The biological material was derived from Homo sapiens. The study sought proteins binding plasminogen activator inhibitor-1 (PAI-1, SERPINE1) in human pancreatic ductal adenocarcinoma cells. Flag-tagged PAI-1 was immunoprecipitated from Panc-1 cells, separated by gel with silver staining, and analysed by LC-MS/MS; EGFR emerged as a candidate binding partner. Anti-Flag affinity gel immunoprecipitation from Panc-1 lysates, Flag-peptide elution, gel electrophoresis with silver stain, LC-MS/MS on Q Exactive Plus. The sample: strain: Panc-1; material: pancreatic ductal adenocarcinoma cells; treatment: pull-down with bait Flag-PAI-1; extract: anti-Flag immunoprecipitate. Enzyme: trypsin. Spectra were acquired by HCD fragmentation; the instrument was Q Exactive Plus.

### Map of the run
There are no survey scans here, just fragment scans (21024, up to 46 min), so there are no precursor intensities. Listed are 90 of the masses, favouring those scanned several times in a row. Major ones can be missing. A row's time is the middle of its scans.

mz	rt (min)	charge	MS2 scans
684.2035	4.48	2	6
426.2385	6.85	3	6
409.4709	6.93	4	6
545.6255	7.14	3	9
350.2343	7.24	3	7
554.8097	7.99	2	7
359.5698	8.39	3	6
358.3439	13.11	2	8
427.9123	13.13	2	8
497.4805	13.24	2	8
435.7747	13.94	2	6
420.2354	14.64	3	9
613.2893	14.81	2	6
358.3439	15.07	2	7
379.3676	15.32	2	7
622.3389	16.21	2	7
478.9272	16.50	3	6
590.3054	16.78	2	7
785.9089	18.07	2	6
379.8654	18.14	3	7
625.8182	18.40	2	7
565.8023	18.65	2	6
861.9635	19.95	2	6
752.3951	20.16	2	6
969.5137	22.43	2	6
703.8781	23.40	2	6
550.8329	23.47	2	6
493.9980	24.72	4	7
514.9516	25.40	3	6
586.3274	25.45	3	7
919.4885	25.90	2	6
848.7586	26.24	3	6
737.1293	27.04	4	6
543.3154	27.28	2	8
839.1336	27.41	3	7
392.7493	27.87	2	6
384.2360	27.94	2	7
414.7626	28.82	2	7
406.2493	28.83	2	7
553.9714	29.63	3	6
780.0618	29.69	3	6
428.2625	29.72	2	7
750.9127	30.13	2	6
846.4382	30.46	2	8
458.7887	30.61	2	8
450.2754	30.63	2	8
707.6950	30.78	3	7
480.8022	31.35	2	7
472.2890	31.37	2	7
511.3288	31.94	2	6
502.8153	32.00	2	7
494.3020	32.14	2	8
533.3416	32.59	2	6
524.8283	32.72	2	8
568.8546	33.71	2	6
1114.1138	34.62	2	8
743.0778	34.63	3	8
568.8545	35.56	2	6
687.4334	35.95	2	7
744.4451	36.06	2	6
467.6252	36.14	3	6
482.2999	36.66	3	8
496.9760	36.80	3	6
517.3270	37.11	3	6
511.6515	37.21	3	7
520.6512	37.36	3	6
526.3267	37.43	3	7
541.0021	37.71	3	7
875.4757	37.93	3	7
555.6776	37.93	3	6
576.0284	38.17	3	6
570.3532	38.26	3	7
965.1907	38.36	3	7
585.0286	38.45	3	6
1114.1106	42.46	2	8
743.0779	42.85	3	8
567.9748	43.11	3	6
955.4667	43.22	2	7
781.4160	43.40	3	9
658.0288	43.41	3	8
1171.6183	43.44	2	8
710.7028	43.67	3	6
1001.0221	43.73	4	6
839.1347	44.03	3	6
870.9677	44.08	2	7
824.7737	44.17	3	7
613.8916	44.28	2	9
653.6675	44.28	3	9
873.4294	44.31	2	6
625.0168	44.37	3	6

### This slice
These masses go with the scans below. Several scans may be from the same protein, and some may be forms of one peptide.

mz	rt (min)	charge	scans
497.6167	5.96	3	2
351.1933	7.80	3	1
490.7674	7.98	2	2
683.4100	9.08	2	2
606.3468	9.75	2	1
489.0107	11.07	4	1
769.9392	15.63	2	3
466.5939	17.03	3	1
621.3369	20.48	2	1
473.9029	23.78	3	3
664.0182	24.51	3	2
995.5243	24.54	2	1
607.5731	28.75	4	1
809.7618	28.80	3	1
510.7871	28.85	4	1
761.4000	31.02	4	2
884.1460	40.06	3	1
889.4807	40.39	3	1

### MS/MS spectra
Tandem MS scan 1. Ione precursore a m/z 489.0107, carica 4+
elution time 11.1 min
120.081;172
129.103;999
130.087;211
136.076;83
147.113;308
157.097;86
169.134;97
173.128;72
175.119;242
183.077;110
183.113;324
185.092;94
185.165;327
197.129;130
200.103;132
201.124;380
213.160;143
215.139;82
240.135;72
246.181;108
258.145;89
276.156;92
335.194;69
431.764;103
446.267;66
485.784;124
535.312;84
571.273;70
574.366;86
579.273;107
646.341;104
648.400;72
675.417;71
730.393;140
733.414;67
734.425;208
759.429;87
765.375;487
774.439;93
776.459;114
Fragment assignments:
mz,ion
147.113,y1
276.156,y2
446.267,y4
646.341,y6
774.439,y7
485.784,y9++
129.103,y1-H2O
130.087,y1-NH3
258.145,y2-H2O
201.124,a2
571.273,int. PSKEE
Candidate sequences:
1. EVPSKEEPSPVKAEVAEK	0.90

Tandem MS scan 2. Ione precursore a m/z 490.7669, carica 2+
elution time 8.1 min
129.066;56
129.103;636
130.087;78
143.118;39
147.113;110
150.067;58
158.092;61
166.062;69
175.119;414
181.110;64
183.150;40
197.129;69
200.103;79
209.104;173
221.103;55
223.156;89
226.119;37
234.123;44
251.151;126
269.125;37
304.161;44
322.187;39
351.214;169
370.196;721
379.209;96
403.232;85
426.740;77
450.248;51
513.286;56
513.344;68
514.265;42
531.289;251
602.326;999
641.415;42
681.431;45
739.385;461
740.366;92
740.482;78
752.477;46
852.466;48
Fragment assignments:
mz,ion
175.119,y1
304.161,y2
403.232,y3
531.289,y4
602.326,y5
739.385,y6
370.196,y6++
852.466,y7
426.740,y7++
129.066,b2
379.209,b4
450.248,b5
158.092,y1-NH3
514.265,y4-NH3
351.214,a4
181.110,int. HA-CO
200.103,int. AQ
209.104,int. HA
223.156,int. LH-CO
251.151,int. LH
322.187,int. ALH
Candidate sequences:
1. GALHAQVER	0.99

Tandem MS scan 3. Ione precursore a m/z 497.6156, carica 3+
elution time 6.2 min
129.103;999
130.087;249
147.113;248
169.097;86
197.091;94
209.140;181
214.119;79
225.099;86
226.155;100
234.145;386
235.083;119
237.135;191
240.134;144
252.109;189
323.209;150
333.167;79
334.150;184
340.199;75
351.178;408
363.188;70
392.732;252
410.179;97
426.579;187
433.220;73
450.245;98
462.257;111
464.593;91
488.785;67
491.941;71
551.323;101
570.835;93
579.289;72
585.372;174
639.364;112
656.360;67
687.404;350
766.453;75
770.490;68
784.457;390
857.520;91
Fragment assignments:
mz,ion
147.113,y1
234.145,y2
363.188,y3
462.257,y4
687.404,y6
784.457,y7
392.732,y7++
570.835,y10++
639.364,y11++
426.579,y11+++
464.593,y12+++
214.119,b2
351.178,b3
450.245,b4
579.289,b5
129.103,y1-H2O
130.087,y1-NH3
766.453,y7-H2O
197.091,b2-NH3
333.167,b3-H2O
334.150,b3-NH3
433.220,b4-NH3
491.941,p-NH3+++
209.140,int. HV-CO
226.155,int. KP
237.135,int. HV
252.109,int. NH
323.209,int. KPP
551.323,int. PPKVE
Candidate sequences:
1. VNHVEKPPKVESK	0.99

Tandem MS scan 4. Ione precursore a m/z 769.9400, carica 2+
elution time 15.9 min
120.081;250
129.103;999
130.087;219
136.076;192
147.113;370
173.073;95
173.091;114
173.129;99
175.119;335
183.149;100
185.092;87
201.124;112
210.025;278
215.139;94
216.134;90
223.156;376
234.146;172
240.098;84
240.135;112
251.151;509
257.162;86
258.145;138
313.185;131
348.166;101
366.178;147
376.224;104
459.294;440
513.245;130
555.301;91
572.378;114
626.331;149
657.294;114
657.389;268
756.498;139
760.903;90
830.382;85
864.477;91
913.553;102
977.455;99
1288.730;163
Fragment assignments:
mz,ion
147.113,y1
376.224,y3
657.389,y6
913.553,y8
1288.730,y11
251.151,b2
366.178,b3
513.245,b4
626.331,b5
129.103,y1-H2O
130.087,y1-NH3
257.162,y2-H2O
258.145,y2-NH3
348.166,b3-H2O
864.477,b7-H2O
223.156,a2
173.091,int. AT
120.081,F immonium
Candidate sequences:
1. HLDFLKQPLATQK	0.99

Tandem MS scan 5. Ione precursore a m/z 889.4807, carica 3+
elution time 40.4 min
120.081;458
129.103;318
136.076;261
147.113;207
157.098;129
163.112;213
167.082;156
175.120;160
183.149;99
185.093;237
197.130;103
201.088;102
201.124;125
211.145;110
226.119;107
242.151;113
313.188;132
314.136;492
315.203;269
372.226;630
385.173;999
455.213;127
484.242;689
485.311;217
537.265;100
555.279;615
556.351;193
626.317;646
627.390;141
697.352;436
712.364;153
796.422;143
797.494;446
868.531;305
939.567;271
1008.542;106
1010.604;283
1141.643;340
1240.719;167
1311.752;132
Fragment assignments:
mz,ion
147.113,y1
315.203,y3
372.226,y4
485.311,y5
556.351,y6
627.390,y7
797.494,y9
868.531,y10
939.567,y11
1010.604,y12
1141.643,y13
1240.719,y14
1311.752,y15
185.093,b2
314.136,b3
385.173,b4
484.242,b5
555.279,b6
626.317,b7
697.352,b8
796.422,b9
129.103,y1-H2O
201.124,y2-NH3
167.082,b2-H2O
537.265,b6-H2O
157.098,a2
201.088,int. AE
226.119,int. GPA
242.151,int. AVA
313.188,int. AVAA
Candidate sequences:
1. [Acetyl]-AAEAVAAAVGTGATTAAVMAAAGIAAIGPAK	0.90

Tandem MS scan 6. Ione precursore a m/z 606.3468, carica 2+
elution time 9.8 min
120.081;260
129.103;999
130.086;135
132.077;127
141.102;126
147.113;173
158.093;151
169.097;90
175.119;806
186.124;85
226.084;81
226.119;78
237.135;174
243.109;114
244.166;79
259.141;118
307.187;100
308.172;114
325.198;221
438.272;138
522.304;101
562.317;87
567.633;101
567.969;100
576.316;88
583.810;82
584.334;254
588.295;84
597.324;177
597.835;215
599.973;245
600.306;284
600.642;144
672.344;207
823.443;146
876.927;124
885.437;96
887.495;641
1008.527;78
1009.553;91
Fragment assignments:
mz,ion
175.119,y1
887.495,y8
522.304,y9++
169.097,b2
325.198,b3
823.443,b8
158.093,y1-NH3
259.141,y2-NH3
562.317,y10-NH3++
307.187,b3-H2O
308.172,b3-NH3
141.102,a2
597.835,p-NH3++
Candidate sequences:
1. APRPTATQLTR	0.80
2. other	0.20

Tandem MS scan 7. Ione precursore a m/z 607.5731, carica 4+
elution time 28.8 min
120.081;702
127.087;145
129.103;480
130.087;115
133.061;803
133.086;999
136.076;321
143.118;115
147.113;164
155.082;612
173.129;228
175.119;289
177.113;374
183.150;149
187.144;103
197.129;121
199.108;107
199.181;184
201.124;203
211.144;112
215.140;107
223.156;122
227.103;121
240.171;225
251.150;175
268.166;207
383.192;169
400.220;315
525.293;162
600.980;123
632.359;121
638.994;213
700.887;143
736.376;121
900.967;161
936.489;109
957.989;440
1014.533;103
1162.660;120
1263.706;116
Fragment assignments:
mz,ion
133.061,y1
400.220,y4
251.150,b2
736.376,b6
936.489,b8
525.293,b9++
1162.660,b10
1263.706,b11
632.359,b11++
700.887,b12++
900.967,b16++
600.980,b16+++
957.989,b17++
638.994,b17+++
1014.533,b18++
383.192,y4-NH3
223.156,a2
268.166,int. LPG
Candidate sequences:
1. HLDRVDSILLTHIGDDNLPGIN	0.99

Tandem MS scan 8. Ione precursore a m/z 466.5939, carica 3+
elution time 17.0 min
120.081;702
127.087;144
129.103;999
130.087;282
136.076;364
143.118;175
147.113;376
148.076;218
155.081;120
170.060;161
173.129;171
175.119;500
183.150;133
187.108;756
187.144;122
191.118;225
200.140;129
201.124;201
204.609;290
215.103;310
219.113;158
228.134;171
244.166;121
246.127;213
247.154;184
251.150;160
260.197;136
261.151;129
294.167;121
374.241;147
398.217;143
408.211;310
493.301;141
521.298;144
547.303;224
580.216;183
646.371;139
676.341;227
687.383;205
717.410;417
Fragment assignments:
mz,ion
147.113,y1
260.197,y2
374.241,y3
244.166,y4++
294.167,b2
408.211,b3
204.609,b3++
521.298,b4
261.151,b4++
129.103,y1-H2O
130.087,y1-NH3
493.301,a4
120.081,F immonium
Candidate sequences:
1. RHNLQDFINIK	0.99

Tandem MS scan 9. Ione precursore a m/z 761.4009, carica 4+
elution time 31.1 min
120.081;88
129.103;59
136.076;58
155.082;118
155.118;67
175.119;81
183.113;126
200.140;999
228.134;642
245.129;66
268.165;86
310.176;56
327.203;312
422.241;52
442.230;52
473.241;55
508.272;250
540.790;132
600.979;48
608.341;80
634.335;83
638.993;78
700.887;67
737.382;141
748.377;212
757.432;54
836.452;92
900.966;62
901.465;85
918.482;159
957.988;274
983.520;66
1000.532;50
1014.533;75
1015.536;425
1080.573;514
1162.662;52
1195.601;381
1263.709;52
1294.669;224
Compared with scan 7, this peptide measures about 615.31 Da heavier. Recurring here: scan 7's b10, b11, b12++, b16++, b16+++, b17++, b17+++ and b18++. Moved by the same mass: scan 7's y1 to 748.377 (y6 here), y4 to 1015.536 (y9 here).
Fragment assignments:
mz,ion
175.119,y1
634.335,y5
748.377,y6
918.482,y8
1015.536,y9
508.272,y9++
1162.662,b10
1263.709,b11
700.887,b12++
757.432,b13++
900.966,b16++
600.979,b16+++
957.988,b17++
638.993,b17+++
1014.533,b18++
901.465,y8-NH3
268.165,int. LPG
Candidate sequences:
1. HLDRVDSILLTHIGDDNLPGINSMLQR	0.90
Likely interfering peptide: NLVDPFVEVSFAGK, 2+, precursor 761.40. Ions: b2 228.134, b3 327.203, y4 422.241, b4 442.230, y6 608.341, y7 737.382, y8 836.452, y9 983.520, y10 1080.573, y11 1195.601, y12 1294.669

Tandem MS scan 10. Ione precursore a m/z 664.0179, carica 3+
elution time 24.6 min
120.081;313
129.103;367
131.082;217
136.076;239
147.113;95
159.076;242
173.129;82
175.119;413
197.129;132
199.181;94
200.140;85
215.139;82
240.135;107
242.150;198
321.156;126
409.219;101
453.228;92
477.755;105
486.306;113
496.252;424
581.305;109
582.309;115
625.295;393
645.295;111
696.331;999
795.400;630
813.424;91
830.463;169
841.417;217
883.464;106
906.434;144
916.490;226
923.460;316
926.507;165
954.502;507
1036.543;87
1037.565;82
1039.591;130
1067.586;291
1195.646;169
Fragment assignments:
mz,ion
175.119,y1
409.219,y3
496.252,y4
625.295,y5
696.331,y6
795.400,y7
923.460,y8
1036.543,y9
830.463,y15++
916.490,y17++
159.076,b2
645.295,b7
841.417,b9
954.502,b10
477.755,b10++
1067.586,b11
1195.646,b12
321.156,y2-NH3
906.434,y8-NH3
453.228,y8-H2O++
131.082,a2
813.424,a9
926.507,a10
1039.591,a11
197.129,int. PV
242.150,int. LQ
136.076,Y immonium
Candidate sequences:
1. ASGDSARPVLLQVAESAYR	0.99

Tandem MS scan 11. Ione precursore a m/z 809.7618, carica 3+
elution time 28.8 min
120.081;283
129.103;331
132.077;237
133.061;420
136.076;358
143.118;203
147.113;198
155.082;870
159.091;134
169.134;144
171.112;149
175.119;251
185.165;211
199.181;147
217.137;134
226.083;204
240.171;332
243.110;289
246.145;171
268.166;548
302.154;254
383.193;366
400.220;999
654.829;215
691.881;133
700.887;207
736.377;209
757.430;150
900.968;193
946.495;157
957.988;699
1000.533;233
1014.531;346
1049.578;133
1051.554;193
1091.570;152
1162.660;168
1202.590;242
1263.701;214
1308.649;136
Same neutral mass as scan 7, at another charge and at about the same time. The peaks in common include that scan's b10, b11, b12++, b16++, b17++, b18++, y1 and y4.
Fragment assignments:
mz,ion
133.061,y1
246.145,y2
400.220,y4
736.377,b6
1049.578,b9
1162.660,b10
1263.701,b11
700.887,b12++
757.430,b13++
900.968,b16++
957.988,b17++
1014.531,b18++
1091.570,b20++
383.193,y4-NH3
691.881,b12-H2O++
143.118,int. IG-CO
155.082,int. PG
171.112,int. IG
268.166,int. LPG
Candidate sequences:
1. HLDRVDSILLTHIGDDNLPGIN	0.99

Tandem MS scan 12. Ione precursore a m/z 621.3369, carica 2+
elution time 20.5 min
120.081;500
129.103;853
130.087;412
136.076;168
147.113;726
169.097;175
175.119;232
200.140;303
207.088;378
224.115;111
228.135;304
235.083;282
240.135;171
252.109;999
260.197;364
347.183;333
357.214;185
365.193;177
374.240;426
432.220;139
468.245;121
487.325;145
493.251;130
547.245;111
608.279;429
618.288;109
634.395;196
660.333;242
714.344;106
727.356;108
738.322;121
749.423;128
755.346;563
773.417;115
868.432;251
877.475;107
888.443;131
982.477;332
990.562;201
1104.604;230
Compared with scan 8, this peptide measures about 156.10 Da lighter. The peaks in common include that scan's y1, y2 and y3. Shifted by that mass: scan 8's b3 to 252.109 (b2 here), b4 to 365.193 (b3 here).
Fragment assignments:
mz,ion
147.113,y1
260.197,y2
374.240,y3
487.325,y4
634.395,y5
749.423,y6
877.475,y7
990.562,y8
1104.604,y9
252.109,b2
365.193,b3
493.251,b4
608.279,b5
755.346,b6
868.432,b7
982.477,b8
129.103,y1-H2O
130.087,y1-NH3
357.214,y3-NH3
235.083,b2-NH3
347.183,b3-H2O
738.322,b6-NH3
224.115,a2
727.356,a6
200.140,int. NL-CO
228.135,int. NL
120.081,F immonium
Candidate sequences:
1. HNLQDFINIK	0.99

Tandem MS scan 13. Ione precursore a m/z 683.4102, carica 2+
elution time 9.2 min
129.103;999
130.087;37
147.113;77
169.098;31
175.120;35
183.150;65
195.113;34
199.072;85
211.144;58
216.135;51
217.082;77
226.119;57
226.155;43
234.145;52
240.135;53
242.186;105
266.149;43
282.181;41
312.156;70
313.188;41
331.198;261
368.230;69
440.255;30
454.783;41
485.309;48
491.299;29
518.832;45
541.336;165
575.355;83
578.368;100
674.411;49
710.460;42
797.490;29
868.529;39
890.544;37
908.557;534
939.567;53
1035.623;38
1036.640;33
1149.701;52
Fragment assignments:
mz,ion
147.113,y1
234.145,y2
331.198,y3
541.336,y5
908.557,y9
454.783,y9++
518.832,y10++
217.082,b2
1035.623,b10
129.103,y1-H2O
130.087,y1-NH3
216.135,y2-H2O
313.188,y3-H2O
890.544,y9-H2O
199.072,b2-H2O
312.156,b3-H2O
440.255,b4-H2O
674.411,p-H2O++
169.098,int. PA
183.150,int. PL-CO
211.144,int. PL
226.155,int. KP
240.135,int. PAA
242.186,int. LK
368.230,int. KPAA
578.368,int. PAAKPL
Candidate sequences:
1. ESLKPAAKPLPSK	0.99

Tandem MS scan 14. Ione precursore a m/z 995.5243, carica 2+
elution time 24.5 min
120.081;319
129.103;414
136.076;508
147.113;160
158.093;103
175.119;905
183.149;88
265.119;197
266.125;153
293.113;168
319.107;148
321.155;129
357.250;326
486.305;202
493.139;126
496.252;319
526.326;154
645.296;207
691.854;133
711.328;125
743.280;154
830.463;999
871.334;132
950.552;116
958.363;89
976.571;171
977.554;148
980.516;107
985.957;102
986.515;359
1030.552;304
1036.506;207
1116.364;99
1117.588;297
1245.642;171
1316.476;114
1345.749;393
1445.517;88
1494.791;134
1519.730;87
Same neutral mass as scan 10, in a different charge state and at about the same time. The peaks in common include scan 10's b7, y1, y4 and y15++.
Fragment assignments:
mz,ion
175.119,y1
496.252,y4
1345.749,y12
830.463,y15++
645.296,b7
1494.791,b15
158.093,y1-NH3
321.155,y2-NH3
986.515,p-H2O++
136.076,Y immonium
Candidate sequences:
1. ASGDSARPVLLQVAESAYR	0.60
2. other	0.40

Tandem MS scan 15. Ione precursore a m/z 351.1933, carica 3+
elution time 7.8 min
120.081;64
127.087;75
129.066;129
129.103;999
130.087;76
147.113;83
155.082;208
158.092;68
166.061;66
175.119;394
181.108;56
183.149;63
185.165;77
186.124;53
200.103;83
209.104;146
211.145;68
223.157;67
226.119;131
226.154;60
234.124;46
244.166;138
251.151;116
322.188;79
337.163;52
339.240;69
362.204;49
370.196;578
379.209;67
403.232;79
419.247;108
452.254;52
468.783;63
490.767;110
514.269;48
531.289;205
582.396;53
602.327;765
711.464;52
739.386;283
Relative to scan 2, the neutral mass is about 71.04 Da heavier. Recurring here: scan 2's y1, y3, y4, y5, y6 and y6++. Shifted by that mass: that scan's b2 to 200.103 (b3 here).
Fragment assignments:
mz,ion
175.119,y1
403.232,y3
531.289,y4
602.327,y5
739.386,y6
370.196,y6++
490.767,y9++
129.066,b2
200.103,b3
158.092,y1-NH3
181.108,int. HA-CO
209.104,int. HA
223.157,int. LH-CO
251.151,int. LH
322.188,int. ALH
337.163,int. HAQ
379.209,int. GALH
Candidate sequences:
1. AGALHAQVER	0.99

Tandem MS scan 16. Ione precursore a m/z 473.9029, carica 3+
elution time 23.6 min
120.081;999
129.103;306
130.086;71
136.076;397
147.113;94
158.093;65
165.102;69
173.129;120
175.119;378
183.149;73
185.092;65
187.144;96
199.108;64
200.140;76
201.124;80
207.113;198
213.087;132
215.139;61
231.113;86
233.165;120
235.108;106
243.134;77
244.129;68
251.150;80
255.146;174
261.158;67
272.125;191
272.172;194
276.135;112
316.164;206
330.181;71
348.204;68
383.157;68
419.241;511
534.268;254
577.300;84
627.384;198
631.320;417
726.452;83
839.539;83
Fragment assignments:
mz,ion
175.119,y1
631.320,b5
316.164,b5++
158.093,y1-NH3
Candidate sequences:
1. ENKKMADEDALR	0.60
2. other	0.40

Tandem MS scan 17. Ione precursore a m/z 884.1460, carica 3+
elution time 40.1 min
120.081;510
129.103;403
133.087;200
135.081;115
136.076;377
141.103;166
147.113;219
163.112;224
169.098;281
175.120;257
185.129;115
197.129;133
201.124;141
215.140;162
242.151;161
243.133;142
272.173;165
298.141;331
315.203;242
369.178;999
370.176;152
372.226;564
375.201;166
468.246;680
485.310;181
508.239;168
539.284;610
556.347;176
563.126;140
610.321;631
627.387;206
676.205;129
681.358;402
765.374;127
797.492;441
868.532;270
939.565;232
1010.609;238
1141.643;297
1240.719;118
Against scan 5, this peptide measures about 16.00 Da lighter. Shared peaks include that scan's y6, y7, y9, y10, y11, y12, y13 and y14. Moved by the same mass: that scan's b4 to 369.178, b5 to 468.246, b6 to 539.284, b7 to 610.321, b8 to 681.358.
Fragment assignments:
mz,ion
147.113,y1
315.203,y3
372.226,y4
485.310,y5
556.347,y6
627.387,y7
797.492,y9
868.532,y10
939.565,y11
1010.609,y12
1141.643,y13
1240.719,y14
169.098,b2
298.141,b3
369.178,b4
468.246,b5
539.284,b6
610.321,b7
681.358,b8
129.103,y1-H2O
201.124,y2-NH3
141.103,a2
185.129,int. IA
242.151,int. AVA
Candidate sequences:
1. [Delta:H(2)C(2)]-AAEAVAAAVGTGATTAAVMAAAGIAAIGPAK	0.90

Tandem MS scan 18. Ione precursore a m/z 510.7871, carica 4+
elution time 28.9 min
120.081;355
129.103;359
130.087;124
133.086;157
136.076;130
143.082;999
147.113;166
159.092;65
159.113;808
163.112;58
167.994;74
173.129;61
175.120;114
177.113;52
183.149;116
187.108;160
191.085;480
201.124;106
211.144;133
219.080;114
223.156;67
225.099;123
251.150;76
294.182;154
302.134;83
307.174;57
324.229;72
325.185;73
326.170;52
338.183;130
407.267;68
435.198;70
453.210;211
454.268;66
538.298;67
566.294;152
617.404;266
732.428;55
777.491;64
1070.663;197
Fragment assignments:
mz,ion
147.113,y1
294.182,y2
407.267,y3
617.404,y5
732.428,y6
1070.663,y9
219.080,b2
129.103,y1-H2O
130.087,y1-NH3
191.085,a2
302.134,int. SVD
324.229,int. IPL
326.170,int. DPL
338.183,int. LSH
453.210,int. DLSH
454.268,int. PLKD
120.081,F immonium
Candidate sequences:
1. SMSVDLSHIPLKDPLLFK	0.90

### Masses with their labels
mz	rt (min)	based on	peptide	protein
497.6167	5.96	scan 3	VNHVEKPPKVESK	MAP1B
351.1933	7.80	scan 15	AGALHAQVER	MYBBP1A
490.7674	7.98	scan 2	GALHAQVER	MYBBP1A
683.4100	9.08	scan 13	ESLKPAAKPLPSK	MAP1B
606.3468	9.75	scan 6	APRPTATQLTR (uncertain)	SLC25A22, if the peptide is right
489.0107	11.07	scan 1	EVPSKEEPSPVKAEVAEK	MAP1B
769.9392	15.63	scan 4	HLDFLKQPLATQK	MAP1B
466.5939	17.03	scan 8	RHNLQDFINIK	MAP1B
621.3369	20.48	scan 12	HNLQDFINIK	MAP1B
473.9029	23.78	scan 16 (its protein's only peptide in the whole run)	ENKKMADEDALR (uncertain)	RNF20, if the peptide is right (rests on one peptide)
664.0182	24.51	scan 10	ASGDSARPVLLQVAESAYR	SLC25A13
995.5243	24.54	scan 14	ASGDSARPVLLQVAESAYR (uncertain)	SLC25A13, if the peptide is right
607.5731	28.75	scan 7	HLDRVDSILLTHIGDDNLPGIN	MAP1B
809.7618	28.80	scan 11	HLDRVDSILLTHIGDDNLPGIN	MAP1B
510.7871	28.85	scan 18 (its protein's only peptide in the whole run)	SMSVDLSHIPLKDPLLFK	BLTP3B (rests on one peptide)
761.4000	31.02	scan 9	HLDRVDSILLTHIGDDNLPGINSMLQR	MAP1B
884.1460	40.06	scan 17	[Delta:H(2)C(2)]-AAEAVAAAVGTGATTAAVMAAAGIAAIGPAK	MAP1B
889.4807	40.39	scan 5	[Acetyl]-AAEAVAAAVGTGATTAAVMAAAGIAAIGPAK	MAP1B

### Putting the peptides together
- Scans 1, 3, 4, 5, 7, 8, 9, 11, 12, 13 and 17: 9 peptides of Microtubule-associated protein 1B (MAP1B, P46821). These scans cover residues 203-213, 300-326, 507-519, 543-555, 571-583, 606-623 and 791-821 of its 2468 residues.
- Scans 2 and 15: 2 peptides of Myb-binding protein 1A (MYBBP1A, Q9BQG0). These scans cover residues 897-906 of its 1328 residues.